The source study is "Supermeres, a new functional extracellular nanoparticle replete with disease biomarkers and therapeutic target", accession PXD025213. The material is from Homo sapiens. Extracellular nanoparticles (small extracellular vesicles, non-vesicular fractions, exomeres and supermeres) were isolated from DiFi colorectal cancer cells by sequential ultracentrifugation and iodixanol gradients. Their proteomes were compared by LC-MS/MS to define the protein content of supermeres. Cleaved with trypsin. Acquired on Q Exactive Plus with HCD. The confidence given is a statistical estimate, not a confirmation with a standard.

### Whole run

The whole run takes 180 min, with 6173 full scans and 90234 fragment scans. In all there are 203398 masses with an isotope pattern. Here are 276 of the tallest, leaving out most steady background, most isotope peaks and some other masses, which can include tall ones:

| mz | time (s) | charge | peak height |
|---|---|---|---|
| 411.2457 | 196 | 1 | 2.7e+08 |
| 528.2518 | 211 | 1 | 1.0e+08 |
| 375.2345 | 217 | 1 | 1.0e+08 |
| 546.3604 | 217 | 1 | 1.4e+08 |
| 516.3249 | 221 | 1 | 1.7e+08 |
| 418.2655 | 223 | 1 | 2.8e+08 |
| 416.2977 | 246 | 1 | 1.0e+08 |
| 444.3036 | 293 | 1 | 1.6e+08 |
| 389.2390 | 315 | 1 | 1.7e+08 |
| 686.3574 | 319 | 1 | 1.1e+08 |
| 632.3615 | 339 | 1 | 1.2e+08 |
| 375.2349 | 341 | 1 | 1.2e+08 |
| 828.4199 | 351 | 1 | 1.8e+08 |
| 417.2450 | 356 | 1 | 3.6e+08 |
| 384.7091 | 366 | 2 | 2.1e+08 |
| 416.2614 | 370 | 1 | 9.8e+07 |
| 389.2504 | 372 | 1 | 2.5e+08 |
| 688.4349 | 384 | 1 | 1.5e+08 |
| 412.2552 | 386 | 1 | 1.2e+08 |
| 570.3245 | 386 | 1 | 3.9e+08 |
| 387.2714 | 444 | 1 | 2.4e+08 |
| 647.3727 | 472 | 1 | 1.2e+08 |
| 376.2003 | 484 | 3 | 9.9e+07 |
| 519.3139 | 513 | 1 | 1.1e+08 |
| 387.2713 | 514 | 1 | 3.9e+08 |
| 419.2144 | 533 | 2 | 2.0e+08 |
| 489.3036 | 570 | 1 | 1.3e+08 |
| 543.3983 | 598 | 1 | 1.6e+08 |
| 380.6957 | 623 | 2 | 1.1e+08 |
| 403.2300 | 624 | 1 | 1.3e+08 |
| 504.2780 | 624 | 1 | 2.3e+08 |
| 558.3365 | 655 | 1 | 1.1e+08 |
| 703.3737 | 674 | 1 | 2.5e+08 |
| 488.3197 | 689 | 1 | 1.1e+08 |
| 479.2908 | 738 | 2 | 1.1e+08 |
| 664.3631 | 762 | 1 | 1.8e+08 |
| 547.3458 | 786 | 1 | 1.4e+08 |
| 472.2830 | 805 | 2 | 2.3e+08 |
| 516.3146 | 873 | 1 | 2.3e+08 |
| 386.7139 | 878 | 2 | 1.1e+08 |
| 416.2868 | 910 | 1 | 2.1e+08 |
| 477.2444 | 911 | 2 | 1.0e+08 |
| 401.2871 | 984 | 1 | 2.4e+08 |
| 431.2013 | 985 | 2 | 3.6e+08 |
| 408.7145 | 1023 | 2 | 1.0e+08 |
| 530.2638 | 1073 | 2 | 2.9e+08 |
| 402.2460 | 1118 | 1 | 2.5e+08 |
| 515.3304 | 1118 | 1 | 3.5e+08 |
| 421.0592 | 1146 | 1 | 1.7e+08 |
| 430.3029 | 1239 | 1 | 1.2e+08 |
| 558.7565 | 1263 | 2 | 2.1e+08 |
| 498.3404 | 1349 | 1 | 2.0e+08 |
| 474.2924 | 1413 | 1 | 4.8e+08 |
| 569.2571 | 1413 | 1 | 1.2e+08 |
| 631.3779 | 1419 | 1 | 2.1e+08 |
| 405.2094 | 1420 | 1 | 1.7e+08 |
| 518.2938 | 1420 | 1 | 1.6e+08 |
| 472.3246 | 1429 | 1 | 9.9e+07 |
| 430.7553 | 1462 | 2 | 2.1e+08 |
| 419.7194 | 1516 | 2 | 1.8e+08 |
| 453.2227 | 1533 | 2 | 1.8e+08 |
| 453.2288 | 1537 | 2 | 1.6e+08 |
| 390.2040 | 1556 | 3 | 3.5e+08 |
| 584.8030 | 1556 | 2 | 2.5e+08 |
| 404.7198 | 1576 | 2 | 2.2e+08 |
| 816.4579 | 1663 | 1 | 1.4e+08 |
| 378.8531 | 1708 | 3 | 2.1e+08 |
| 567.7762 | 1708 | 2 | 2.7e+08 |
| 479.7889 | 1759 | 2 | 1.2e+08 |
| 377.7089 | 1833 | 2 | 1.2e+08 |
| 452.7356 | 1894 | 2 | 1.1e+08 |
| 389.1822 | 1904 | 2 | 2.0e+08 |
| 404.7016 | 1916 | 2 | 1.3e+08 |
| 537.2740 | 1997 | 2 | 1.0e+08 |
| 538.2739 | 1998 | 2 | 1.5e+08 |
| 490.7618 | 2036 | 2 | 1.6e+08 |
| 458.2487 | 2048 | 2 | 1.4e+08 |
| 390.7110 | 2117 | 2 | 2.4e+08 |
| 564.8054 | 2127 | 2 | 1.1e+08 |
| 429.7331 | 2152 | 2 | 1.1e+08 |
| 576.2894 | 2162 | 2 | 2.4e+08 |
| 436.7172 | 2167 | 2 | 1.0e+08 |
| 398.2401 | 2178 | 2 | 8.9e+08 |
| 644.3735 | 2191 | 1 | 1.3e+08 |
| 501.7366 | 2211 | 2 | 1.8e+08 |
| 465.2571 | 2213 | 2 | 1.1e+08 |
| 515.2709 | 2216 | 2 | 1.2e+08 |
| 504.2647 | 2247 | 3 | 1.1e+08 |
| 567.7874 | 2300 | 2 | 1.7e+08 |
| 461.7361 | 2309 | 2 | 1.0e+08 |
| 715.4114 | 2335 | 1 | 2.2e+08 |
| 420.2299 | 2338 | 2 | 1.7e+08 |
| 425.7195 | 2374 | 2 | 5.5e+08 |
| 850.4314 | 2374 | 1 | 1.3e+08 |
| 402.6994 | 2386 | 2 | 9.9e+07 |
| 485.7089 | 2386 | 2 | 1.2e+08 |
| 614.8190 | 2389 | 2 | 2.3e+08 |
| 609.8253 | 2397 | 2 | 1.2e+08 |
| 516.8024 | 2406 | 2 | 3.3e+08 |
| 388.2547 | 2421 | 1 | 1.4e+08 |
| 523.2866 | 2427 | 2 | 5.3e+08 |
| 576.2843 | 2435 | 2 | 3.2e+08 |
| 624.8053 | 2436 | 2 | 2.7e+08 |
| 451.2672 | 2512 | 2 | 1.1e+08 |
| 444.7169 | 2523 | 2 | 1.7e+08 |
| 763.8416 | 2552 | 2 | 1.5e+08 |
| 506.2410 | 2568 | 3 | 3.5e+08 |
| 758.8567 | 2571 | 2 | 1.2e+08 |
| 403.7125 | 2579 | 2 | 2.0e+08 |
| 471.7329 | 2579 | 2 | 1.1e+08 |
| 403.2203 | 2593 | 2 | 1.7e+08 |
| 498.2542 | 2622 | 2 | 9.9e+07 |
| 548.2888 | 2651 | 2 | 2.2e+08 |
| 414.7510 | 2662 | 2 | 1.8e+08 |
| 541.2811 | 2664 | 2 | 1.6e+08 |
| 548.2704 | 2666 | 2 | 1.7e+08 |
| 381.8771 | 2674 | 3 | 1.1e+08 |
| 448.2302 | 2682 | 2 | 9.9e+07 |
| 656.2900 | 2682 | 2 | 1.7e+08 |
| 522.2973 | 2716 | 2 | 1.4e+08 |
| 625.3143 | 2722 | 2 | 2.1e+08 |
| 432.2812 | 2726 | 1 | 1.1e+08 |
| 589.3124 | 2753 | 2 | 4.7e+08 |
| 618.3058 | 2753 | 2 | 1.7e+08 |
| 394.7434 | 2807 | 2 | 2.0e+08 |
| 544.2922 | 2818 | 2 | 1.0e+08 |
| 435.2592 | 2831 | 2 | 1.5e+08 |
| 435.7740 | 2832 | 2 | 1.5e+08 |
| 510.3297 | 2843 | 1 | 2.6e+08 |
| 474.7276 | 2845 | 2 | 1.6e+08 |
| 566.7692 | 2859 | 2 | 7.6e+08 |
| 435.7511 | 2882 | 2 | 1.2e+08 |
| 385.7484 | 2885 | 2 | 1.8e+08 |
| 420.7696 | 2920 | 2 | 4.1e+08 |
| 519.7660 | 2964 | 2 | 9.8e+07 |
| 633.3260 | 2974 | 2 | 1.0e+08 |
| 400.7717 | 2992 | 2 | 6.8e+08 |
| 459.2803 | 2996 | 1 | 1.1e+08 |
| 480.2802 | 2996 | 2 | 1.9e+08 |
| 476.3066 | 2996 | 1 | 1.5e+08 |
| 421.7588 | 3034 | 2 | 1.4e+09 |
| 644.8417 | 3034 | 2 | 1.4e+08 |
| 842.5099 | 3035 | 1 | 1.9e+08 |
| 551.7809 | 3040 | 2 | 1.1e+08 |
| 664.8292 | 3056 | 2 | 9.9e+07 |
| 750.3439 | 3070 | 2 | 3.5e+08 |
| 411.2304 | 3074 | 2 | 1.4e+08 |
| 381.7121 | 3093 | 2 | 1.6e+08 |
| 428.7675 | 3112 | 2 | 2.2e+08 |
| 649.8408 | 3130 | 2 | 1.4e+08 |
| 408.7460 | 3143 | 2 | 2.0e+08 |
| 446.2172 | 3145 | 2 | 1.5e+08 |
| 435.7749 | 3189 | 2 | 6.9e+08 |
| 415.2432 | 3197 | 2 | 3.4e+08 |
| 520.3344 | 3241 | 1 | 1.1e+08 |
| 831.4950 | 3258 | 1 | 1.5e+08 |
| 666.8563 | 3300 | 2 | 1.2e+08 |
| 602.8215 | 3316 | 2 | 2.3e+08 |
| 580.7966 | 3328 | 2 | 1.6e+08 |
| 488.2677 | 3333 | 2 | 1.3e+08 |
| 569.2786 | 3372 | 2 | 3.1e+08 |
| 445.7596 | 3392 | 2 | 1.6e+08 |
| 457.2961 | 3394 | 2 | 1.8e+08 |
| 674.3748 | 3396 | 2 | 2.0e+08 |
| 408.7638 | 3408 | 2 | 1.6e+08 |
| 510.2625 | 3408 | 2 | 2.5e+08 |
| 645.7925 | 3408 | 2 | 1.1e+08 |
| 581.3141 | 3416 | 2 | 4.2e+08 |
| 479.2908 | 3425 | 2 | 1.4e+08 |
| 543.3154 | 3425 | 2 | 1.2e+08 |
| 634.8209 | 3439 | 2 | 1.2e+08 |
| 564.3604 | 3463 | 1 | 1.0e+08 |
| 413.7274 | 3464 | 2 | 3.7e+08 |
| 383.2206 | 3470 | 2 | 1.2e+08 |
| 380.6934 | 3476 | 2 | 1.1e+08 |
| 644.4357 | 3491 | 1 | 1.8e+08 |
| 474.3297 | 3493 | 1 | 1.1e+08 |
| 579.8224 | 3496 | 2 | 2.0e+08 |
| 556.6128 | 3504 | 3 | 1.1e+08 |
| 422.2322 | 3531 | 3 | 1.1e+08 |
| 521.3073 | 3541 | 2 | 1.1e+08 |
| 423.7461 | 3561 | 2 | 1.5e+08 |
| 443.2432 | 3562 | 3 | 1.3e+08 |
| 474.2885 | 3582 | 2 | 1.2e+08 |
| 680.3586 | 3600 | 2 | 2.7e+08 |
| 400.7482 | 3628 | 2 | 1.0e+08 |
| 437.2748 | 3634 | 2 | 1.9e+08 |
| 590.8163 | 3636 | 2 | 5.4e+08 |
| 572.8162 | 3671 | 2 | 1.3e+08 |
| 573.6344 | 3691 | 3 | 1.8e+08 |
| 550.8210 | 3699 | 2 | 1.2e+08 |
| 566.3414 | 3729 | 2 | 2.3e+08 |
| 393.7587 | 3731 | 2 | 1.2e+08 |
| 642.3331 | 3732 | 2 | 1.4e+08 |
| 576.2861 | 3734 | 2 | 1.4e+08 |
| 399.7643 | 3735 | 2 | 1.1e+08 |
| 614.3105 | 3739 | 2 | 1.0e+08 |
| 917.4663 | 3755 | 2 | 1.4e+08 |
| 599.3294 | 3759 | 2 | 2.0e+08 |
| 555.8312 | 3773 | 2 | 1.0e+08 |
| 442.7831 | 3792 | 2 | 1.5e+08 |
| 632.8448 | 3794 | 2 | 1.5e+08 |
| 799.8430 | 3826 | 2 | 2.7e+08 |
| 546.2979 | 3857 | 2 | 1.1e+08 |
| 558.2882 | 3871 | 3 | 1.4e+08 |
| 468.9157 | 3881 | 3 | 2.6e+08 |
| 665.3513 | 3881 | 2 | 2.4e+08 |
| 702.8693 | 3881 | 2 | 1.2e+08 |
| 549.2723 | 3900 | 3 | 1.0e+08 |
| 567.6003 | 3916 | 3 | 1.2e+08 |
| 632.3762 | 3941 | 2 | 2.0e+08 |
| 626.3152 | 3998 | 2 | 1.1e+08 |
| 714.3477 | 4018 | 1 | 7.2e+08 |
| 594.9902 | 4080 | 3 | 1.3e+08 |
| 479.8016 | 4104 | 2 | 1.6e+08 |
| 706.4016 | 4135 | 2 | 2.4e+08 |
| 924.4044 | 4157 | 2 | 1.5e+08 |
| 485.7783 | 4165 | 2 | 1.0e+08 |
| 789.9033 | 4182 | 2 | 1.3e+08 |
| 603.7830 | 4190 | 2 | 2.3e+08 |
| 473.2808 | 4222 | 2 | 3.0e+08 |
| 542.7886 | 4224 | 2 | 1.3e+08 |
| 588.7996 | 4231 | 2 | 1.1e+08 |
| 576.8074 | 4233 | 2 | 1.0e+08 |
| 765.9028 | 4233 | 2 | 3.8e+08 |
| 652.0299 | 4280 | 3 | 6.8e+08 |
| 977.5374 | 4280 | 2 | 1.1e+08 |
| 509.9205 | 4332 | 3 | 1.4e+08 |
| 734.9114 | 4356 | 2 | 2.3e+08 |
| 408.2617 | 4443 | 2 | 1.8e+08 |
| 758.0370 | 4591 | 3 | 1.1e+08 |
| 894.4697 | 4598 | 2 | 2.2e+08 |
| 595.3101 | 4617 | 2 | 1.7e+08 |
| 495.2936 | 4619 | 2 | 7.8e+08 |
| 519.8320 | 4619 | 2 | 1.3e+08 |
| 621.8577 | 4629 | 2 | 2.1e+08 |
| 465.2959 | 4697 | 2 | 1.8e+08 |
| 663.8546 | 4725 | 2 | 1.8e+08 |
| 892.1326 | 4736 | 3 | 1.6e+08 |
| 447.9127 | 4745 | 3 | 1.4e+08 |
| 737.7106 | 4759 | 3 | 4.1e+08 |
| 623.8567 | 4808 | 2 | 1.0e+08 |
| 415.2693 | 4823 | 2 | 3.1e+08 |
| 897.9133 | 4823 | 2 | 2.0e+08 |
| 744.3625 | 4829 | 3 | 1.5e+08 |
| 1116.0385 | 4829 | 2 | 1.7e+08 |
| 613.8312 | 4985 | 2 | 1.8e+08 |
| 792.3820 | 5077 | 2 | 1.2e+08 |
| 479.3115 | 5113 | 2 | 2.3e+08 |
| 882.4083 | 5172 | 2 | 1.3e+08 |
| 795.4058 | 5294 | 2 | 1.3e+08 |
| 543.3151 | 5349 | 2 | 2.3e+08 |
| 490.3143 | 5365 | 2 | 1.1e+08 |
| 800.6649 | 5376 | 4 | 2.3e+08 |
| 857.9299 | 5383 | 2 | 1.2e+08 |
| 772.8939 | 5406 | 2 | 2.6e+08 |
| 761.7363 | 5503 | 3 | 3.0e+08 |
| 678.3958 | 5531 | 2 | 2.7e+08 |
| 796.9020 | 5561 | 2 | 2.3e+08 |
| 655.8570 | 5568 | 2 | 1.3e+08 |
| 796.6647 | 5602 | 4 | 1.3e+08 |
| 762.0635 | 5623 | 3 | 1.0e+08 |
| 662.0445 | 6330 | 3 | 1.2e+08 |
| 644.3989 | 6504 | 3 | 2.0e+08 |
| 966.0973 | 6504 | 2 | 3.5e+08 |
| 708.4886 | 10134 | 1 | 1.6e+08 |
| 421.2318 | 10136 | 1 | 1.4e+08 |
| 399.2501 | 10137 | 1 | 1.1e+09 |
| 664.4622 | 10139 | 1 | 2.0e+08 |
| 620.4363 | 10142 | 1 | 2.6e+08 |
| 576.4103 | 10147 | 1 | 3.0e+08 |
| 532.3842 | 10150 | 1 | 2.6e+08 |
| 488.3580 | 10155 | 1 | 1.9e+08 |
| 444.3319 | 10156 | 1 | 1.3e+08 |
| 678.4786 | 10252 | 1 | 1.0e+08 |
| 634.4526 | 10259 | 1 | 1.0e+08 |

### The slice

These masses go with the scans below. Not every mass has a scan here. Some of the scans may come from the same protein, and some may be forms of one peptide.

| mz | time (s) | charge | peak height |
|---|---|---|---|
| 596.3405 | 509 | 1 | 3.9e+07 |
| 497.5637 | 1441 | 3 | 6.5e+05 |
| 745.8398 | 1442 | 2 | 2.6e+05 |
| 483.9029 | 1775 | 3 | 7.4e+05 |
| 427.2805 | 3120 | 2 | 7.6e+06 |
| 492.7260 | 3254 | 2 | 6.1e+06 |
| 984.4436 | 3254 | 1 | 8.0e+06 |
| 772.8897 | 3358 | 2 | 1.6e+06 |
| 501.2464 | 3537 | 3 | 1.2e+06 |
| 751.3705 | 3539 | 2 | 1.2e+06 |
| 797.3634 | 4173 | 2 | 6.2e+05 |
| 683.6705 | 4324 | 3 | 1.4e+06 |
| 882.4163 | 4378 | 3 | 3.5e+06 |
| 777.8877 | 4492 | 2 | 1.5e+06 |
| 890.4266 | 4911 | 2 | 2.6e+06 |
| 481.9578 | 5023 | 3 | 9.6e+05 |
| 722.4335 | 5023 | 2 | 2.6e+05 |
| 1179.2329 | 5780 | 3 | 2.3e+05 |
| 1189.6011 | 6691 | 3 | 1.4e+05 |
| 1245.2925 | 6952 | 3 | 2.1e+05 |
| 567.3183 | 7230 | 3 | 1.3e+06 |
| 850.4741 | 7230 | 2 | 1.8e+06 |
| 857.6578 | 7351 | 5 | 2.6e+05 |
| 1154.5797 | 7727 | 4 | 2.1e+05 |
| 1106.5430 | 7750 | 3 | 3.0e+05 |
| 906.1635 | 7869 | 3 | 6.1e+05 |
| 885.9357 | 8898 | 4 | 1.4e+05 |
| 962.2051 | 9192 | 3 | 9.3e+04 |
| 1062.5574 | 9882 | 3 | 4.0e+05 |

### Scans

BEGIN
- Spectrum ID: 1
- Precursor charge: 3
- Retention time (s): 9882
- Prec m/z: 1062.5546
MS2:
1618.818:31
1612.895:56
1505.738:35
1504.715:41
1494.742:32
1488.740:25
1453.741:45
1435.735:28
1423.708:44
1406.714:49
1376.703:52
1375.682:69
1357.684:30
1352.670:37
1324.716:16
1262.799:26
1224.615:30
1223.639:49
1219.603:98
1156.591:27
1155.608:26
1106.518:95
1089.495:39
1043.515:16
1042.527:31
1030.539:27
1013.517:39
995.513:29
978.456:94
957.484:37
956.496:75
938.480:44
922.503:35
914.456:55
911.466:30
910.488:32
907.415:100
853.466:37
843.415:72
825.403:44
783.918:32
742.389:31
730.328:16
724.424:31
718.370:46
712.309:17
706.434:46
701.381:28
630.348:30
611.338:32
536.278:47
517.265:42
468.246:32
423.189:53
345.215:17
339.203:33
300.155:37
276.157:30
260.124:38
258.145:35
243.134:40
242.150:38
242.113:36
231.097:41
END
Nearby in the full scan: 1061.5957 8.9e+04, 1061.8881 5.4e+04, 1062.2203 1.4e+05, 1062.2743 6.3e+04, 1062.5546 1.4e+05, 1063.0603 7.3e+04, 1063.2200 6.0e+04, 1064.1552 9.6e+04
Match: ELGSVDEILGPLTEILEGVLQADQQLM(ox)EK isolated at M+2 (near certain)
Assignments: 231.097 [TE internal], 242.150 [LQ internal], 243.134 [b2+], 258.145 [y2-H2O+], 260.124 [y4-NH3++], 276.157 [y2+], 300.155 [b3+], 423.189 [y3+], 468.246 [b5-H2O+], 536.278 [y4+], 712.309 [b7-H2O+], 730.328 [b7+], 825.403 [b8-H2O+], 843.415 [b8+], 907.415 [y7+], 914.456 [y8-CH4SO+], 938.480 [b9-H2O+], 956.496 [b9+], 978.456 [y8+], 995.513 [b10-H2O+], 1013.517 [b10+], 1089.495 [y9-NH3+], 1106.518 [y9+], 1155.608 [y10-CH4SO+], 1219.603 [y10+], 1223.639 [b12+], 1324.716 [b13+], 1357.684 [y12-H2O+], 1375.682 [y12+], 1435.735 [b14-H2O+], 1453.741 [b14+], 1504.715 [y13+]

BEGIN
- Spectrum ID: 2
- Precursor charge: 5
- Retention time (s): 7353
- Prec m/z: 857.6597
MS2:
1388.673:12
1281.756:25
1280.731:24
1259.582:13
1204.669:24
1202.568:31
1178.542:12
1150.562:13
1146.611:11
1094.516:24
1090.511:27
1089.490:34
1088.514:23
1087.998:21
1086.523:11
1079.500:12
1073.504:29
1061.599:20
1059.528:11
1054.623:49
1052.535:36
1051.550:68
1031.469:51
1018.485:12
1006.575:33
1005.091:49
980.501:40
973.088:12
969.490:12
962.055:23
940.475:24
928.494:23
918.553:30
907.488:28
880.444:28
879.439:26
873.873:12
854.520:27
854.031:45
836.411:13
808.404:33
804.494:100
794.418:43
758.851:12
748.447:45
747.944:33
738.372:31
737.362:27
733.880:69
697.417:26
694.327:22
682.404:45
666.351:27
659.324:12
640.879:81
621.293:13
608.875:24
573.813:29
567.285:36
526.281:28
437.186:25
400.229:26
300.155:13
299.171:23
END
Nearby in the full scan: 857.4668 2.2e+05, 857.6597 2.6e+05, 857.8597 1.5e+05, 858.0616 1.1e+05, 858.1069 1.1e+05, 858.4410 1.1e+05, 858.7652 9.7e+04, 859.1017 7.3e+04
Match: TPELRDDDFLGGAEC(cam)SLGQIVSSQVLTLPLM(ox)LKPGKPAGR isolated at M+2 (very likely)
Assignments: 299.171 [b5++], 300.155 [a3+], 400.229 [y4+], 608.875 [y12-CH4SO++], 621.293 [b11-H2O++], 640.879 [y12++], 682.404 [y7+], 694.327 [b13++], 697.417 [y13++], 747.944 [y14++], 748.447 [y14++ iso1], 758.851 [b14++], 804.494 [y15++], 854.031 [y16++], 873.873 [b16-NH3++], 973.088 [y19-CH4SO++], 1005.091 [y19++], 1031.469 [b19++], 1054.623 [y20++], 1079.500 [b20-NH3++], 1087.998 [b20++], 1089.490 [b9+], 1202.568 [b10+], 1259.582 [b11+], 1280.731 [y12+]

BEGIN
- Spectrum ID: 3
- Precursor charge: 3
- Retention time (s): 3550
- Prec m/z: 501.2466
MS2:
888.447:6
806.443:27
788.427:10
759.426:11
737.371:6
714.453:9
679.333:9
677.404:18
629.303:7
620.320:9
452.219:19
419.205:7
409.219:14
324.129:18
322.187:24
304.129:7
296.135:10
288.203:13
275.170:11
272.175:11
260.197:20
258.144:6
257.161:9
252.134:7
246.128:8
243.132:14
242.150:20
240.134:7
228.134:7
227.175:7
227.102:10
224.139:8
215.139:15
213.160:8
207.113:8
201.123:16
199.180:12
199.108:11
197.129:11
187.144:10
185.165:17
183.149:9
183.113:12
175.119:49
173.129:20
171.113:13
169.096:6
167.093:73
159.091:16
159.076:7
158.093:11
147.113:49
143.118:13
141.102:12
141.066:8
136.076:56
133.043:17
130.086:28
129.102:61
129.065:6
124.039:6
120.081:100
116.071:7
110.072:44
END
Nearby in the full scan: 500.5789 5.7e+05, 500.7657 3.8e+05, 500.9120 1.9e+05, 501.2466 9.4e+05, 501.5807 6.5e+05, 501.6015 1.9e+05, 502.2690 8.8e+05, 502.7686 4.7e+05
Match: FPEELEHVESASK (likely); alternatively QIEHC(cam)EGRMTLK (long shot)
Another sequence also explains some of the peaks.
Assignments for the first candidate: 110.072 [imm H], 120.081 [imm F], 129.102 [y1-H2O+], 130.086 [y1-NH3+], 147.113 [y1+], 452.219 [y12+++], 620.320 [y6+], 629.303 [y11++]

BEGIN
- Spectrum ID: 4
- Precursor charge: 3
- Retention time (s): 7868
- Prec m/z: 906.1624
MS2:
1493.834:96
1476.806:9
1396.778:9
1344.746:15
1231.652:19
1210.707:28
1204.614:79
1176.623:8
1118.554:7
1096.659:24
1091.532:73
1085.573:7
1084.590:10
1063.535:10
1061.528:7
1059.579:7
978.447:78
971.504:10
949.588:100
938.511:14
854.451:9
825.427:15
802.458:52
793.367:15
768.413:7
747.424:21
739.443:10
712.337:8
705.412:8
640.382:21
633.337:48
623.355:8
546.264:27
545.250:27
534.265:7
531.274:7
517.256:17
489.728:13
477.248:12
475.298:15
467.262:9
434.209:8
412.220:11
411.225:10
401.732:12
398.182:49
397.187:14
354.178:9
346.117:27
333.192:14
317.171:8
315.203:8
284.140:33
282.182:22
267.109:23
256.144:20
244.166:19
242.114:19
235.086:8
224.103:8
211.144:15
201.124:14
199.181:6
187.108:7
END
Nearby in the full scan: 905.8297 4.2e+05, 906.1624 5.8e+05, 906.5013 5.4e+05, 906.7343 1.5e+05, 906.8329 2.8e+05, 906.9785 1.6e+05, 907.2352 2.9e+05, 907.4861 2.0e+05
Match: not identified

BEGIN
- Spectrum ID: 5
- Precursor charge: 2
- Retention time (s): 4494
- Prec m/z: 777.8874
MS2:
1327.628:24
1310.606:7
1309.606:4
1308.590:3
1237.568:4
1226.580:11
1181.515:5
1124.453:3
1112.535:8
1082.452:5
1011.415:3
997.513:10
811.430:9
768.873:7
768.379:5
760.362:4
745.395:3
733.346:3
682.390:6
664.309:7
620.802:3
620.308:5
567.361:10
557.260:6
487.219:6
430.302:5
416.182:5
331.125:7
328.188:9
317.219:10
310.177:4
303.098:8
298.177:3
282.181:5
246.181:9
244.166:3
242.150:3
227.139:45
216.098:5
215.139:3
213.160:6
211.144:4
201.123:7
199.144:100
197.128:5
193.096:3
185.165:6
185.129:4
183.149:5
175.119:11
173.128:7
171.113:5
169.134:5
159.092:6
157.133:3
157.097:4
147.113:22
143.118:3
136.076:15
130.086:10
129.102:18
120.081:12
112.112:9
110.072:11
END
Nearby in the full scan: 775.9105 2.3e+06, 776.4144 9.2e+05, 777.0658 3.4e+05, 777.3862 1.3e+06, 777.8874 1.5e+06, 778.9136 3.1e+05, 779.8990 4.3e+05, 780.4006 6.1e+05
Match: NLTNDWEDHLAVK (near certain)
Assignments: 110.072 [imm H], 129.102 [y1-H2O+], 130.086 [y1-NH3+], 147.113 [y1+], 159.092 [imm W], 246.181 [y2+], 317.219 [y3+], 331.125 [TND internal], 430.302 [y4+], 567.361 [y5+], 682.390 [y6+], 768.873 [parent-H2O++], 811.430 [y7+], 997.513 [y8+], 1112.535 [y9+], 1226.580 [y10+], 1310.606 [y11-NH3+], 1327.628 [y11+]

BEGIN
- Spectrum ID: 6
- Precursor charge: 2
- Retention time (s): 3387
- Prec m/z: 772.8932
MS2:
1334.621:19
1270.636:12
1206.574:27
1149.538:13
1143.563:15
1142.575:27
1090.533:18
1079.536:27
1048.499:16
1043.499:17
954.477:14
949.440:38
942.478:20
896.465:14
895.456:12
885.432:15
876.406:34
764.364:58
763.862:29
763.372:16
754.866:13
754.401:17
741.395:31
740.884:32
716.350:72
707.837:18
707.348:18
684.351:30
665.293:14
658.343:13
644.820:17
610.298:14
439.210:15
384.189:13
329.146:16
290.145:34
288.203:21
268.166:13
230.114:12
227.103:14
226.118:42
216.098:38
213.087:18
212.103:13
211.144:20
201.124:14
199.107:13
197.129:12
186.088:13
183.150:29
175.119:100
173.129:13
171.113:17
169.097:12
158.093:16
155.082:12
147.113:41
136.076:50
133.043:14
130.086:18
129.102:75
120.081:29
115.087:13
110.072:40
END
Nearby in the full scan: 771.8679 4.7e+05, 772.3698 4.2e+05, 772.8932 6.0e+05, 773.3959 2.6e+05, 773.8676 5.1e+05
Match: IPQGTVGQVM(ox)LDDR (near certain)
Assignments: 158.093 [y1-NH3+], 175.119 [y1+], 183.150 [a2+], 211.144 [b2+], 290.145 [y2+], 384.189 [PQGT internal], 665.293 [y5+], 684.351 [y13-CH4SO++], 707.348 [y13-H2O++], 707.837 [y13-NH3++], 716.350 [y13++], 764.364 [y6+], 949.440 [y8+], 1048.499 [y9+], 1142.575 [y11-CH4SO+], 1206.574 [y11+], 1270.636 [y12-CH4SO+], 1334.621 [y12+]

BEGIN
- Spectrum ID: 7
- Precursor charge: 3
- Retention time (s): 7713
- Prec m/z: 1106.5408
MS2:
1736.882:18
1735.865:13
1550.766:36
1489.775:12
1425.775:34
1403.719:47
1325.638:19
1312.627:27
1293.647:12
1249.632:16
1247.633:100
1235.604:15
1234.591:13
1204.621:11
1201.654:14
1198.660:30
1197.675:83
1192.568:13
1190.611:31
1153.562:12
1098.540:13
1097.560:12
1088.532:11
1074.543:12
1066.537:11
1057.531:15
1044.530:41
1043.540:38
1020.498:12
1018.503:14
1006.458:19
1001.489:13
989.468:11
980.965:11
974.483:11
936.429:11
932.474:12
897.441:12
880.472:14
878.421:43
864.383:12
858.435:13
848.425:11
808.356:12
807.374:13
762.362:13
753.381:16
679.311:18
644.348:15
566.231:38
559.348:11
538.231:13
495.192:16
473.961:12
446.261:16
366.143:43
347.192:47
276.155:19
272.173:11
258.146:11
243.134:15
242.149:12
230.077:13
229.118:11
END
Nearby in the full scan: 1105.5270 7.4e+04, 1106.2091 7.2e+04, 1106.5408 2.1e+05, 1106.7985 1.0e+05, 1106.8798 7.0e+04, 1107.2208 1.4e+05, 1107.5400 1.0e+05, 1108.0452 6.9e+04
Match: AFMEALQAGADISMIGQFGVSFYSAYLVAEK isolated at M+3 (long shot); alternatively AFMEALQAGADISMIGQ(deam)FGVSFYSAYLVAEK isolated at M+2 (long shot); alternatively AFMEALQ(deam)AGADISMIGQFGVSFYSAYLVAEK isolated at M+2 (long shot)
Deamidation and a 13C precursor both add about 1 Da.
Assignments for the first candidate: 258.146 [y2-H2O+], 276.155 [y2+], 347.192 [y3+], 446.261 [y4+], 559.348 [y5+], 880.472 [y8+], 1043.540 [y9+], 1190.611 [y10+]

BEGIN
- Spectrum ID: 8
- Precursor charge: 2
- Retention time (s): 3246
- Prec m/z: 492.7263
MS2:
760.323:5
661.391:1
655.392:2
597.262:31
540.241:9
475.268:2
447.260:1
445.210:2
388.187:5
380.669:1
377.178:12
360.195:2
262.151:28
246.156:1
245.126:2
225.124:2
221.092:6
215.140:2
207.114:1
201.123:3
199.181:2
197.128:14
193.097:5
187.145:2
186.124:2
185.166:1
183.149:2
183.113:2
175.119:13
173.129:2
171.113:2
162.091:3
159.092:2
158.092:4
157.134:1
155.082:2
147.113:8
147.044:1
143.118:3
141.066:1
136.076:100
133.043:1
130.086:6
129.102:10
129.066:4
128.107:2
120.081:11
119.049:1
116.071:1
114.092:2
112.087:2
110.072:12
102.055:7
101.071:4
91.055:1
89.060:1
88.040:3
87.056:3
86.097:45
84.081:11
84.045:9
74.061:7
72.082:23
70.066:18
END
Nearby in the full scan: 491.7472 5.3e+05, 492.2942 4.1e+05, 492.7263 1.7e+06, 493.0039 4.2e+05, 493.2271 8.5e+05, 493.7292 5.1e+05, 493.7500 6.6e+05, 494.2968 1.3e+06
Match: (pyro)-QIYGYDSR (near certain)
Assignments: 84.045 [a1+], 86.097 [imm L/I], 88.040 [imm D], 101.071 [imm Q], 112.087 [imm R-NH3], 136.076 [imm Y], 158.092 [y1-NH3+], 175.119 [y1+], 193.097 [YG-CO internal], 197.128 [a2+], 207.114 [b2-H2O+], 221.092 [YG internal], 225.124 [b2+], 245.126 [y2-NH3+], 262.151 [y2+], 360.195 [a3+], 377.178 [y3+], 380.669 [y6++], 388.187 [b3+], 445.210 [b4+], 540.241 [y4+], 597.262 [y5+], 760.323 [y6+]

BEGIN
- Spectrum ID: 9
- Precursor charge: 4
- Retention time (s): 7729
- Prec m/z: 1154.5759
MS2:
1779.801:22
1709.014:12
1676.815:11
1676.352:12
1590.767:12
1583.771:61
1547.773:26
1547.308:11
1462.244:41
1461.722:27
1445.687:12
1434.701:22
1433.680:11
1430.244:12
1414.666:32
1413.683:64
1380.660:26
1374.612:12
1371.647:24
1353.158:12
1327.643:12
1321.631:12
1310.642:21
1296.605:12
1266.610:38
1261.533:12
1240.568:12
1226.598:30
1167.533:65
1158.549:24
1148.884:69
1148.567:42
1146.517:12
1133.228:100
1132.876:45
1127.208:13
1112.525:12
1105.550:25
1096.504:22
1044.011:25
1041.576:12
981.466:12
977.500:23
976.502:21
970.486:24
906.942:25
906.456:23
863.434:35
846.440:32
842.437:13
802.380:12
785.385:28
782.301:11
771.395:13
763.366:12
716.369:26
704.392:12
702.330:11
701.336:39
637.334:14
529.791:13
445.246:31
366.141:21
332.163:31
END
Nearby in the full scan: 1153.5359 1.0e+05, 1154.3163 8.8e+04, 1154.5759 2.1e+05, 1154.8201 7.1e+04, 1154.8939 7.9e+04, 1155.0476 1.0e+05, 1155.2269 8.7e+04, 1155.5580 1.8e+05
Match: EITFENGEELTEEGLPFLILFHM(ox)KEDTESLEIFQNEVAR isolated at M+2 (long shot); alternatively EITFEN(deam)GEELTEEGLPFLILFHM(ox)KEDTESLEIFQNEVAR isolated at M+1 (long shot)
Deamidation and a 13C precursor both add about 1 Da.
Assignments for the first candidate: 716.369 [y6+], 863.434 [y7+], 976.502 [y8+], 977.500 [y8+ iso1], 1096.504 [y18++], 1105.550 [y9+], 1226.598 [y20++], 1374.612 [b12-H2O+], 1380.660 [b35+++], 1434.701 [y12+], 1461.722 [y24++], 1779.801 [y15+]

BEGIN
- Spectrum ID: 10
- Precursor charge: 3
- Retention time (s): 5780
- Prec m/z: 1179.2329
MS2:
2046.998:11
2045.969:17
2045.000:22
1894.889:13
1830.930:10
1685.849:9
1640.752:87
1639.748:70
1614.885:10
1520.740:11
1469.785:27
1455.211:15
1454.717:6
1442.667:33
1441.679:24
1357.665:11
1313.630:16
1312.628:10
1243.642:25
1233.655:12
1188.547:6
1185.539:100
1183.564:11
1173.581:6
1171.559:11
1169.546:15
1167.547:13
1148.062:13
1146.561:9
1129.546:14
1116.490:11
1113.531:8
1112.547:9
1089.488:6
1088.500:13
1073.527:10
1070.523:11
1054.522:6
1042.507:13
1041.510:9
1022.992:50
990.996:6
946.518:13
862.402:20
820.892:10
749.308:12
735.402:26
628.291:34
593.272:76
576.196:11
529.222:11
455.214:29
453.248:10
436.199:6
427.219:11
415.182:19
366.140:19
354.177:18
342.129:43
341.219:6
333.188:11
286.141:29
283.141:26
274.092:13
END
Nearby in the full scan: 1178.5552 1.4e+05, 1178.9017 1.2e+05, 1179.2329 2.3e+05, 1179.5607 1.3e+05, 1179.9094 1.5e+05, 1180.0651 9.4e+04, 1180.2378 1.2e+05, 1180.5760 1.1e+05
Match: (ac)-TAAENVC(cam)YTLINVPM(ox)DSEPPSEISLKNDLEK (very likely)
Assignments: 286.141 [b3+], 341.219 [LIN internal], 415.182 [b4+], 427.219 [PSEI internal], 529.222 [b5+], 576.196 [PM(ox)DSE internal], 628.291 [b6+], 735.402 [y13++], 946.518 [y8+], 990.996 [y18-CH4SO++], 1022.992 [y18++], 1129.546 [y20++], 1454.717 [y25++], 1455.211 [y25++ iso1], 1469.785 [y13+], 1685.849 [y15+], 2045.000 [y18+]

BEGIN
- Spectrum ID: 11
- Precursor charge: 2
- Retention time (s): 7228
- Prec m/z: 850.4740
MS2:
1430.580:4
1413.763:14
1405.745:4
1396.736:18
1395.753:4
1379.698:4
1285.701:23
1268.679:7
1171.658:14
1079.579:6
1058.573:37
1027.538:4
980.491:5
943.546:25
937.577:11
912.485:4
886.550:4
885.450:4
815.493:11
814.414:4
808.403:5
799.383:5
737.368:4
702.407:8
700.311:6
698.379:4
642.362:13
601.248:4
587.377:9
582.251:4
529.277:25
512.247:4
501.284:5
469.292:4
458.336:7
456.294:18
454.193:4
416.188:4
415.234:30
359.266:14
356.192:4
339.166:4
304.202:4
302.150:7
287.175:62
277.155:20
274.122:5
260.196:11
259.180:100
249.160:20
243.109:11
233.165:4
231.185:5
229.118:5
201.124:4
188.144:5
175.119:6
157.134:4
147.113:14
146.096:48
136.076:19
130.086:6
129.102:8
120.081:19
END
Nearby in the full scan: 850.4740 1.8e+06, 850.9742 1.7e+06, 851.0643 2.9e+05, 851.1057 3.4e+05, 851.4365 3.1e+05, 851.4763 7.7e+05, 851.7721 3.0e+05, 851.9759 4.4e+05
Match: LNEPLKYSILNPGNK (very likely)
Assignments: 129.102 [y1-H2O+], 130.086 [y1-NH3+], 136.076 [imm Y], 147.113 [y1+], 339.166 [b3-H2O+], 415.234 [y4+], 512.247 [y5-NH3+], 529.277 [y5+], 642.362 [y6+], 1058.573 [b9+], 1171.658 [b10+], 1268.679 [b11-NH3+], 1285.701 [b11+]

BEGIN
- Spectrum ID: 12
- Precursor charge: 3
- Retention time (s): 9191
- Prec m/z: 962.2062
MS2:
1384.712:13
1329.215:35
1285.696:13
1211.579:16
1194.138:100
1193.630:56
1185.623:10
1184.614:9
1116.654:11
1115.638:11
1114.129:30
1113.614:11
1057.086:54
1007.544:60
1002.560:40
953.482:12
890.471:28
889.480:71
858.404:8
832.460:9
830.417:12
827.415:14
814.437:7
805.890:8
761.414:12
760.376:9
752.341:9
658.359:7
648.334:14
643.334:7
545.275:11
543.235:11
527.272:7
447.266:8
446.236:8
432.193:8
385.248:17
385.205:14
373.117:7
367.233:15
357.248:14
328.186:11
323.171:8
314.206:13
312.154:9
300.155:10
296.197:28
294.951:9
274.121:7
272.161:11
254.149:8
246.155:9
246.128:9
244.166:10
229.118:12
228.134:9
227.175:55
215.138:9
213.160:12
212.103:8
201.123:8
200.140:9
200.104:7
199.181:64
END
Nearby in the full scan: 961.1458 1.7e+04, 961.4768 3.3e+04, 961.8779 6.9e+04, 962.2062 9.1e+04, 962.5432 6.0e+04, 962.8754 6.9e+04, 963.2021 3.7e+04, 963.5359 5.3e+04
Match: ILSAIC(cam)IVGEENILDKLLGAITTAAER isolated at M+1 (near certain)
Assignments: 199.181 [a2+], 200.140 [NI-CO internal], 201.123 [LS internal], 213.160 [IV internal], 215.138 [IT internal], 227.175 [b2+], 228.134 [NI internal], 229.118 [LD internal], 246.128 [IC(cam)-CO internal], 254.149 [LSA-H2O internal], 272.161 [LSA internal], 274.121 [IC(cam) internal], 296.197 [b3-H2O+], 314.206 [b3+], 357.248 [a4+], 367.233 [b4-H2O+], 385.248 [b4+], 432.193 [SAIC(cam) internal], 446.236 [y4+], 648.334 [y6+], 658.359 [b6+], 761.414 [y7+], 814.437 [y8-H2O+], 832.460 [y8+], 889.480 [y9+], 1002.560 [y10+], 1007.544 [y19++], 1057.086 [y20++], 1113.614 [y21++], 1115.638 [y11+], 1184.614 [y22-H2O++], 1185.623 [b11+], 1193.630 [y22++], 1194.138 [y22++ iso1], 1285.696 [y24++], 1329.215 [y25++]

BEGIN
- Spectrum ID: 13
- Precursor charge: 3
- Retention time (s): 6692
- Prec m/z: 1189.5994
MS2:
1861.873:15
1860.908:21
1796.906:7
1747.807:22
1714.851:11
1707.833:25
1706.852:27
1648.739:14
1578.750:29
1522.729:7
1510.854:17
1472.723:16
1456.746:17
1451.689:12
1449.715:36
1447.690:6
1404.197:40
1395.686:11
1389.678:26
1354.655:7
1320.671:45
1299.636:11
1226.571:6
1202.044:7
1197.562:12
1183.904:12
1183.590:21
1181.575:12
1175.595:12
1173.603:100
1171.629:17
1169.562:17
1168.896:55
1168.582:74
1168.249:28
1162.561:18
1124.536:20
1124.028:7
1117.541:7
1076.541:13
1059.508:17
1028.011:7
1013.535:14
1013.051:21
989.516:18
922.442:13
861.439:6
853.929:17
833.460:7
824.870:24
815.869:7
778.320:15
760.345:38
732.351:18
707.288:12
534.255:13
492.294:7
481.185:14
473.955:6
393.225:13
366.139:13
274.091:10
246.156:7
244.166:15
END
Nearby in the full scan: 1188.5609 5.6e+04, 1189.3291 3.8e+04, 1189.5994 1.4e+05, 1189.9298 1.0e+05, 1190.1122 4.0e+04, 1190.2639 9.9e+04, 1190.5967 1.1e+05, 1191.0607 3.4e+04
Match: FSQM(ox)LHPIFEEASDVIKEEFPNENQVVFAR (very likely)
Assignments: 246.156 [y2+], 393.225 [y3+], 492.294 [y4+], 534.255 [KEEF internal], 732.351 [a6+], 760.345 [b6+], 815.869 [b14-H2O++], 824.870 [b14++], 833.460 [y7+], 853.929 [y14++], 922.442 [b16-NH3++], 1059.508 [b18++], 1076.541 [y9+], 1117.541 [b9+], 1124.028 [b19++], 1168.249 [parent-CH4SO+++], 1168.582 [parent-CH4SO+++ iso1], 1173.603 [y10+], 1183.590 [parent-H2O+++], 1183.904 [parent-NH3+++], 1197.562 [b20++], 1320.671 [y11+], 1395.686 [y24-NH3++], 1404.197 [y24++], 1449.715 [y12+], 1472.723 [y25++], 1578.750 [y13+], 1648.739 [b14+], 1706.852 [y14+], 1747.807 [b15+], 1860.908 [b16+]

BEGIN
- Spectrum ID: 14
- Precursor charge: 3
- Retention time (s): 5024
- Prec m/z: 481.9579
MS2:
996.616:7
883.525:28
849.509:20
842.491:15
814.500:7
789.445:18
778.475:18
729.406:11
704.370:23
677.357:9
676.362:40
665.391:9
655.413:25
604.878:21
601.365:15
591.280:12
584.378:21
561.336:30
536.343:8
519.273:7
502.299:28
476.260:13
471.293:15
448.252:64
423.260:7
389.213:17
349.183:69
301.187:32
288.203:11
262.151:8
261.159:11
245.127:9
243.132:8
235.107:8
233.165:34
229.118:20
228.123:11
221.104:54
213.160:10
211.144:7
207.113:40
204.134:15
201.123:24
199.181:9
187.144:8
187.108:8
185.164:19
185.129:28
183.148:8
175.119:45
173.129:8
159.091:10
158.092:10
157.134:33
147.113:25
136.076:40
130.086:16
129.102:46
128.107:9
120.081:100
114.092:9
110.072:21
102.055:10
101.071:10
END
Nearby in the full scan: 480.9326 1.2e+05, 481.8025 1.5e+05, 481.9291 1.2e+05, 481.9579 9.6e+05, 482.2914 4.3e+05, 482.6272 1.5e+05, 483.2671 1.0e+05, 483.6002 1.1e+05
Match: KTLQLALDLVSSR (near certain)
Assignments: 101.071 [imm Q], 158.092 [y1-NH3+], 175.119 [y1+], 245.127 [y2-NH3+], 262.151 [y2+], 349.183 [y3+], 448.252 [y4+], 471.293 [b4+], 561.336 [y5+], 584.378 [b5+], 655.413 [b6+], 676.362 [y6+], 789.445 [y7+], 883.525 [b8+], 996.616 [b9+]

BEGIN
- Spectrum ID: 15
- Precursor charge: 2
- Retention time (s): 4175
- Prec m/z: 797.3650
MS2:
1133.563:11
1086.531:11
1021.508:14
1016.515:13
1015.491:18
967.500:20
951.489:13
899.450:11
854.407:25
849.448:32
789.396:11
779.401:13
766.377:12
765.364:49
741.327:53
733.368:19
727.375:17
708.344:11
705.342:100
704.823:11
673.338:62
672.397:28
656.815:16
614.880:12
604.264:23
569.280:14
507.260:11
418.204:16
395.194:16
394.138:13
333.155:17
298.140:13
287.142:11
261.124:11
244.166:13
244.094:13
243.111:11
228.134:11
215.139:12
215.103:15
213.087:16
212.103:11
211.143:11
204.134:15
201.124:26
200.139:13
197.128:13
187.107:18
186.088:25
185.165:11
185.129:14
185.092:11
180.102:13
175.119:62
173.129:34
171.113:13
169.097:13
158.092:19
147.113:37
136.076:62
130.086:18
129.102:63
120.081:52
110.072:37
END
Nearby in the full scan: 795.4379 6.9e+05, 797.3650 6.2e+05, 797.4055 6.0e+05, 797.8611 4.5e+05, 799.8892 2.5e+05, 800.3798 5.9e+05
Match: NAFM(ox)M(ox)LIHADQDR (near certain)
Assignments: 110.072 [imm H], 120.081 [imm F], 158.092 [a2+], 175.119 [y1+], 186.088 [b2+], 333.155 [b3+], 418.204 [y3+], 604.264 [y5+], 704.823 [y11++], 741.327 [y6+], 765.364 [parent-CH4SO++], 789.396 [b7-CH4SO+], 854.407 [y7+], 967.500 [y8+]

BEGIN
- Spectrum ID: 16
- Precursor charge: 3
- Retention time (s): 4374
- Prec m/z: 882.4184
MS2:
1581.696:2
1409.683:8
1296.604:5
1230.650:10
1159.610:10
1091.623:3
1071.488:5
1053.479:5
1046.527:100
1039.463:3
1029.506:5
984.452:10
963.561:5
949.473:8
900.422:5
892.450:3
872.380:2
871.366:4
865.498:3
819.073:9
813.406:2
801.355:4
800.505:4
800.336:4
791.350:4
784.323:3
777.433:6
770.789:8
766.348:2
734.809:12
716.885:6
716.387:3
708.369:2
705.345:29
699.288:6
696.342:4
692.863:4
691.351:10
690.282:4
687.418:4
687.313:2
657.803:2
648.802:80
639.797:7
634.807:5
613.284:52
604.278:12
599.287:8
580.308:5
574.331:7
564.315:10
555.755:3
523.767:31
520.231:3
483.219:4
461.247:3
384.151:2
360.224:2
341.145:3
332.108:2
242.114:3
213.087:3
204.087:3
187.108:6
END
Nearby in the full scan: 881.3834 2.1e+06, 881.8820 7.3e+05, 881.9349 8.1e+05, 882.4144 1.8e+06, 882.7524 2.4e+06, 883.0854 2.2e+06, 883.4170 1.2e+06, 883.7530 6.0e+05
Match: ESDPPGEVVAVLSTWDRDTSDVN(deam)R (long shot); alternatively ESDPPGEVVAVLSTWDRDTSDVNR isolated at M+1 (long shot)
Deamidation and a 13C precursor both add about 1 Da.
Assignments for the first candidate: 332.108 [b3+], 1071.488 [b20++]

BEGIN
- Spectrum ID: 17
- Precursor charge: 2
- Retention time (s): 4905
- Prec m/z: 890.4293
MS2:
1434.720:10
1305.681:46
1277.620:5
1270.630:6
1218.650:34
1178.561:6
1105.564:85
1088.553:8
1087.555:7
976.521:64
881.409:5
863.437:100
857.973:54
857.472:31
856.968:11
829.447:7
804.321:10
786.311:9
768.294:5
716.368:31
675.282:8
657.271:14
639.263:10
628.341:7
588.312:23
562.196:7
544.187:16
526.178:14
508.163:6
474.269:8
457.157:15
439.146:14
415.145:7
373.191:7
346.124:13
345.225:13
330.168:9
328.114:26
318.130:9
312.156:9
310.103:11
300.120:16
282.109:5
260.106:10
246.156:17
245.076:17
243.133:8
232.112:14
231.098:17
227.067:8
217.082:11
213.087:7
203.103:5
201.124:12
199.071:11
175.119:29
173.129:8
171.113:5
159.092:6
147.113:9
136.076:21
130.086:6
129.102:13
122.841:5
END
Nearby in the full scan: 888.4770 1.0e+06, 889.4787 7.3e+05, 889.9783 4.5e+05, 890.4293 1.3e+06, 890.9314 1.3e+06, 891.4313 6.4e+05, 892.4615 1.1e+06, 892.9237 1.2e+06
Match: EDTESLEIFQNEVAR (near certain)
Assignments: 171.113 [VA internal], 173.129 [SL-CO internal], 175.119 [y1+], 201.124 [SL internal], 203.103 [TE-CO internal], 213.087 [TE-H2O internal], 217.082 [a2+], 227.067 [b2-H2O+], 231.098 [TE internal], 243.133 [LE internal], 245.076 [b2+], 246.156 [y2+], 312.156 [ESL-H2O internal], 318.130 [a3+], 328.114 [b3-H2O+], 330.168 [ESL internal], 345.225 [y3+], 346.124 [b3+], 457.157 [b4-H2O+], 474.269 [y4+], 544.187 [b5-H2O+], 562.196 [b5+], 588.312 [y5+], 657.271 [b6-H2O+], 675.282 [b6+], 716.368 [y6+], 786.311 [b7-H2O+], 804.321 [b7+], 863.437 [y7+], 976.521 [y8+], 1087.555 [y9-H2O+], 1088.553 [y9-H2O+ iso1], 1105.564 [y9+], 1218.650 [y10+], 1305.681 [y11+], 1434.720 [y12+]

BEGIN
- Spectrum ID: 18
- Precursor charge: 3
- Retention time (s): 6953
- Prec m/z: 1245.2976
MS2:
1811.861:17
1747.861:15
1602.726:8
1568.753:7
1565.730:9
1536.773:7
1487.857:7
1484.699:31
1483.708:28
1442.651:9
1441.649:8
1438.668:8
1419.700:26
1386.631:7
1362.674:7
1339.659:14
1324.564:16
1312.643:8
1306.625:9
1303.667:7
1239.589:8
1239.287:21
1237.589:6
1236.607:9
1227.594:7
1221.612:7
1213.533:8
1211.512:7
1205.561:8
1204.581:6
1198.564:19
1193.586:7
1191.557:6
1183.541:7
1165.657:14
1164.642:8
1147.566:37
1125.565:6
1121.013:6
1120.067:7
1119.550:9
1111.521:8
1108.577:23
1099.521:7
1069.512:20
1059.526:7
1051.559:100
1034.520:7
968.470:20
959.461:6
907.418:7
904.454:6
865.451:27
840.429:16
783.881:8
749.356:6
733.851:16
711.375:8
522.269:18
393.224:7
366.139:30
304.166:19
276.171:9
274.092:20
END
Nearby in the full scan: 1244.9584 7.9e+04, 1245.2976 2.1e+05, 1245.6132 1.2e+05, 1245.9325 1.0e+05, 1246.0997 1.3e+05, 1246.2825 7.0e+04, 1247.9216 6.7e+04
Match: VPVDGNKEEPQIC(cam)VIELGGTIGDIEGM(ox)PFVEAFR isolated at M+2 (very likely)
Assignments: 393.224 [y3+], 522.269 [y4+], 733.851 [b13++], 865.451 [y7+], 904.454 [b16++], 968.470 [b9+], 1059.526 [b20-H2O++], 1069.512 [y9+], 1193.586 [b11+], 1198.564 [y10+], 1204.581 [y22-H2O++], 1362.674 [y12-CH4SO+], 1419.700 [y13-CH4SO+], 1483.708 [y13+], 1484.699 [y13+ iso1], 1747.861 [y17-CH4SO+], 1811.861 [y17+]

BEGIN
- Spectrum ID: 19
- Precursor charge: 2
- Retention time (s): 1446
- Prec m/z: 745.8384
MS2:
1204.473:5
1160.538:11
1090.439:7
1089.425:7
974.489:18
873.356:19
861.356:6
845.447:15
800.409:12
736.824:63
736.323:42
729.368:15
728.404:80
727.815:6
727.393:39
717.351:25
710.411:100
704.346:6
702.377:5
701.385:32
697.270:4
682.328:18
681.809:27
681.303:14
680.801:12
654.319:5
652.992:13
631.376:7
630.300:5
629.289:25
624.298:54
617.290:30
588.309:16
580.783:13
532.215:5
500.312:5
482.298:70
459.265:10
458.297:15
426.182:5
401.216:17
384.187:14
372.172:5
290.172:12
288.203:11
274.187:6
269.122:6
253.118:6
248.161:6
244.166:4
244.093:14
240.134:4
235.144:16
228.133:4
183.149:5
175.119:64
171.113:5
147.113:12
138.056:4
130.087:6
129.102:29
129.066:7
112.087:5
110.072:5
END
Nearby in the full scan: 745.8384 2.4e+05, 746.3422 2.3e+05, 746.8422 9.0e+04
Match: GADSGEEKEEGINR (near certain)
Assignments: 112.087 [imm R-NH3], 129.066 [b2+], 175.119 [y1+], 244.093 [b3+], 459.265 [y4+], 580.783 [y10++], 588.309 [y5+], 624.298 [y11++], 681.809 [y12++], 717.351 [y6+], 845.447 [y7+], 974.489 [y8+], 1089.425 [b11+]

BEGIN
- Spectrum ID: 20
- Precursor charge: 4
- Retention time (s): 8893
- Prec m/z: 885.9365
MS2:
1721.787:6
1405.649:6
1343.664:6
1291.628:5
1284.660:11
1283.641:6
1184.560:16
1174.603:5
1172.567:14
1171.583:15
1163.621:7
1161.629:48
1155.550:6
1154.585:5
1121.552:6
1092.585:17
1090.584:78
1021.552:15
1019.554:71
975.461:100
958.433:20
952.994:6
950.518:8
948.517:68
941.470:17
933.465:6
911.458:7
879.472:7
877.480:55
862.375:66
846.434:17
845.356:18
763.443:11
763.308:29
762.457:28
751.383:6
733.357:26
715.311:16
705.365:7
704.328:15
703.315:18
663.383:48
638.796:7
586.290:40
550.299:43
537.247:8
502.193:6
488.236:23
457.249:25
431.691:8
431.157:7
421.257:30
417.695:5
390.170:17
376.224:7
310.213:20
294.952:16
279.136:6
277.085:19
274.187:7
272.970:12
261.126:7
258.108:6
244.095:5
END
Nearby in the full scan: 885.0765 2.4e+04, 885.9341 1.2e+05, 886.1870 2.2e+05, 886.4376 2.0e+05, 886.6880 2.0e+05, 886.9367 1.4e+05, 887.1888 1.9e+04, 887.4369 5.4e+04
Match: FPDM(ox)AANVIPVLM(ox)EFLSDNNEAAAADVLEFVR (very likely)
Assignments: 244.095 [NE internal], 258.108 [AAD internal], 261.126 [LM(ox) internal], 274.187 [y2+], 277.085 [M(ox)E internal], 310.213 [VIP internal], 390.170 [LM(ox)E internal], 421.257 [y3+], 431.157 [PDM(ox)A internal], 457.249 [PVLM(ox) internal], 502.193 [PDM(ox)AA internal], 550.299 [y4+], 586.290 [PVLM(ox)E internal], 663.383 [y5+], 733.357 [PVLM(ox)EF internal], 762.457 [y6+], 763.308 [b7+], 845.356 [b8-NH3+], 862.375 [b8+], 877.480 [y7+], 911.458 [b9-CH4SO+], 948.517 [y8+], 958.433 [b9-NH3+], 975.461 [b9+], 1019.554 [y9+], 1090.584 [y10+], 1161.629 [y11+], 1171.583 [b11+], 1283.641 [y23++], 1284.660 [b12+]

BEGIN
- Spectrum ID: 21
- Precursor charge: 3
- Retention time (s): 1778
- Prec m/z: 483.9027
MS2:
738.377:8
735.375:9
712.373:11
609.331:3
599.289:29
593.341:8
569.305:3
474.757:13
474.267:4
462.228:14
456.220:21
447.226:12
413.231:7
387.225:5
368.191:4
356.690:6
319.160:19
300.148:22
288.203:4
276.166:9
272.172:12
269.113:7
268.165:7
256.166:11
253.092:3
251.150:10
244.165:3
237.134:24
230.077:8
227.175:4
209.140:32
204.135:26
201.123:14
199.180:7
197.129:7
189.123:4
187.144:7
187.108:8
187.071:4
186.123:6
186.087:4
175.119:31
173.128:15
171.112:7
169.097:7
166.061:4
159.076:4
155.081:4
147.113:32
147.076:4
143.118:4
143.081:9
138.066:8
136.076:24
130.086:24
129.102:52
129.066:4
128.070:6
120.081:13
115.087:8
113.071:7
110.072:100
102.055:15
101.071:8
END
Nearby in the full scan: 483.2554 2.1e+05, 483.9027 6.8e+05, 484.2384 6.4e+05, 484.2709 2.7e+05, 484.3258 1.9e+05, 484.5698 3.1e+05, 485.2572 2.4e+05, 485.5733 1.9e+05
Match: HVLTAAHC(triox)IHDGK (very likely)
Assignments: 110.072 [imm H], 129.102 [y1-H2O+], 130.086 [y1-NH3+], 147.113 [y1+], 186.123 [y2-H2O+], 187.108 [y2-NH3+], 204.135 [y2+], 209.140 [a2+], 237.134 [b2+], 319.160 [y3+], 456.220 [y4+], 569.305 [y5+], 593.341 [b6+]

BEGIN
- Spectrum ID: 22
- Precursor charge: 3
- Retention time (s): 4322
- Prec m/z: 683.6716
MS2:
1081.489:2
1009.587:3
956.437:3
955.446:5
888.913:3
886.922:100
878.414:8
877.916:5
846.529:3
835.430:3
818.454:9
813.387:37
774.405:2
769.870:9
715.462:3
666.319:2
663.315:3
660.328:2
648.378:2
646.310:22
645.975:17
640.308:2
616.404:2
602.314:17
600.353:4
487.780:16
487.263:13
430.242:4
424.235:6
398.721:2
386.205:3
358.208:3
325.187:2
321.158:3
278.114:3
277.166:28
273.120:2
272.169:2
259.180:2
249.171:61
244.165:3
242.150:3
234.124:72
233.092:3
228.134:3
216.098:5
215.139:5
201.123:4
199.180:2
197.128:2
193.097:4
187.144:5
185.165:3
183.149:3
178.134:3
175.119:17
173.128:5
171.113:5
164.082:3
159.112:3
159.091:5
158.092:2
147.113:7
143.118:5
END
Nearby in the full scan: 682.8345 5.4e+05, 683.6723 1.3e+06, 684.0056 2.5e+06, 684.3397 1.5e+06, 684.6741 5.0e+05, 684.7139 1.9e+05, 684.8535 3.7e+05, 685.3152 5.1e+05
Match: (+26)-IHFSGYDNDRPGNLVYR (very likely)
Assignments: 158.092 [y1-NH3+], 175.119 [y1+], 228.134 [NL internal], 249.171 [a2+], 277.166 [b2+], 321.158 [y2-NH3+], 424.235 [b3+], 487.780 [y8++], 602.314 [y10++], 769.870 [y13++], 813.387 [y14++], 818.454 [y7+], 877.916 [y15-H2O++], 878.414 [y15-NH3++], 886.922 [y15++], 955.446 [y16++]

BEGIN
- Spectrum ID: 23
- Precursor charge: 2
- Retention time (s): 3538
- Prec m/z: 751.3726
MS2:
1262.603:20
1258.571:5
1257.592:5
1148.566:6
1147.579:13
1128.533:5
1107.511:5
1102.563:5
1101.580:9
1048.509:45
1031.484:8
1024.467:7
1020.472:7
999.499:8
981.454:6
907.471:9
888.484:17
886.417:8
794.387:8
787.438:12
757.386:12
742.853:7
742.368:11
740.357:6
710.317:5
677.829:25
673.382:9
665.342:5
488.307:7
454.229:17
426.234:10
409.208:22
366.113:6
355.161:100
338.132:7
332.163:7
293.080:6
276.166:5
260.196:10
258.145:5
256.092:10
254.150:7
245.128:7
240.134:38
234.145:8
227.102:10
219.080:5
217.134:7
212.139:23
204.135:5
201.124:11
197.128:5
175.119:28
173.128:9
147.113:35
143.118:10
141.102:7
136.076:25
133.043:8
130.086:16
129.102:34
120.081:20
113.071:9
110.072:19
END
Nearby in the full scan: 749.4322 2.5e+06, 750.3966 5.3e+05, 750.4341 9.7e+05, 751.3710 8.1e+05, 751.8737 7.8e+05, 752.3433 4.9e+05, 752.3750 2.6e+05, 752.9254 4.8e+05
Match: FPEELEHVESASK (very likely)
Assignments: 110.072 [imm H], 120.081 [imm F], 129.102 [y1-H2O+], 130.086 [y1-NH3+], 147.113 [y1+], 217.134 [a2+], 234.145 [y2+], 245.128 [b2+], 677.829 [y12++], 740.357 [y7-NH3+], 742.368 [parent-H2O++], 742.853 [parent-NH3++], 757.386 [y7+], 886.417 [y8+], 981.454 [b8+], 999.499 [y9+], 1128.533 [y10+], 1257.592 [y11+]

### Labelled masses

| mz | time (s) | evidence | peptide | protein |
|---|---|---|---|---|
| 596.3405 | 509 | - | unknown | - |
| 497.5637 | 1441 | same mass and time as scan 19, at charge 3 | GADSGEEKEEGINR | PBDC1 |
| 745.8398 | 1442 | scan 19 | GADSGEEKEEGINR | PBDC1 |
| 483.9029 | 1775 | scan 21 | HVLTAAHC(triox)IHDGK | PRSS23 |
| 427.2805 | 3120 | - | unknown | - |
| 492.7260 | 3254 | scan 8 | (pyro)-QIYGYDSR | PRSS23 |
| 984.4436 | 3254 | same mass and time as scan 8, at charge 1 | (pyro)-QIYGYDSR | PRSS23 |
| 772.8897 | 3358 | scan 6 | IPQGTVGQVM(ox)LDDR | NUP188 |
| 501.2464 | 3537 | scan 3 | FPEELEHVESASK (uncertain) | DIAPH2, if the peptide is right |
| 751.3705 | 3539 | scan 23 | FPEELEHVESASK | DIAPH2 |
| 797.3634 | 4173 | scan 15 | NAFM(ox)M(ox)LIHADQDR | COPB1 |
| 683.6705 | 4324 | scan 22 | (+26)-IHFSGYDNDRPGNLVYR | PRSS23 |
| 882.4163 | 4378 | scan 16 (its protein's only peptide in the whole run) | ESDPPGEVVAVLSTWDRDTSDVN(deam)R (only a guess) | FAT3, if the peptide is right (rests on one peptide) |
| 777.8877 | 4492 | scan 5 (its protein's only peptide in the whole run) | NLTNDWEDHLAVK | HSP90AA2P (rests on one peptide) |
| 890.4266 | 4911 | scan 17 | EDTESLEIFQNEVAR | ERP44 |
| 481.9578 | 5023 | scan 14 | KTLQLALDLVSSR | COPB1 |
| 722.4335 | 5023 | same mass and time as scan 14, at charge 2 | KTLQLALDLVSSR | COPB1 |
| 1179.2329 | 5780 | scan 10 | (ac)-TAAENVC(cam)YTLINVPM(ox)DSEPPSEISLKNDLEK | COPB1 |
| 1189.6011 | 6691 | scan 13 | FSQM(ox)LHPIFEEASDVIKEEFPNENQVVFAR | ERP44 |
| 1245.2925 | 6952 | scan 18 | VPVDGNKEEPQIC(cam)VIELGGTIGDIEGM(ox)PFVEAFR isolated at M+2 | CTPS2 |
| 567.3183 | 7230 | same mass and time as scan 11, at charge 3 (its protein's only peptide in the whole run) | LNEPLKYSILNPGNK | FAT3 (rests on one peptide) |
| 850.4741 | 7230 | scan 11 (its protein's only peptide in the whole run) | LNEPLKYSILNPGNK | FAT3 (rests on one peptide) |
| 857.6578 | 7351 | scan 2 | TPELRDDDFLGGAEC(cam)SLGQIVSSQVLTLPLM(ox)LKPGKPAGR isolated at M+2 | CPNE1 |
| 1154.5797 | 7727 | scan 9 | EITFENGEELTEEGLPFLILFHM(ox)KEDTESLEIFQNEVAR isolated at M+2 (only a guess) | ERP44, if the peptide is right |
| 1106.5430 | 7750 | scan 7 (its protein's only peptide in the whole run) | AFMEALQAGADISMIGQFGVSFYSAYLVAEK isolated at M+3 (only a guess) | HSP90AA2P, if the peptide is right (rests on one peptide) |
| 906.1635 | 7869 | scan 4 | unknown | - |
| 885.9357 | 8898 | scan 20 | FPDM(ox)AANVIPVLM(ox)EFLSDNNEAAAADVLEFVR | COPB1 |
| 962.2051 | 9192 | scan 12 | ILSAIC(cam)IVGEENILDKLLGAITTAAER isolated at M+1 | DIAPH2 |
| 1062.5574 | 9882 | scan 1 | ELGSVDEILGPLTEILEGVLQADQQLM(ox)EK isolated at M+2 | NUP188 |

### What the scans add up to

- Scans 1 and 6: 2 peptides of Nucleoporin NUP188 (NUP188, Q5SRE5). These scans cover residues 513-526 and 1173-1201 of its 1749 residues.
- Scans 8, 21 and 22: 3 peptides of Serine protease 23 (PRSS23, O95084). These scans cover residues 129-136, 169-181 and 277-293 of its 383 residues.
- Scans 10, 14, 15 and 20: 4 peptides of Coatomer subunit beta (COPB1, P53618). These scans cover residues 2-32, 192-204, 339-351 and 394-425 of its 953 residues.
- Scans 12 and 23: 2 peptides of Protein diaphanous homolog 2 (DIAPH2, O60879). These scans cover residues 278-304 and 894-906 of its 1101 residues. Scan 3 may belong here too.
- Scans 13 and 17: 2 peptides of Endoplasmic reticulum resident protein 44 (ERP44, Q9BS26). These scans cover residues 60-89 and 271-285 of its 406 residues. Scan 9 may belong here too.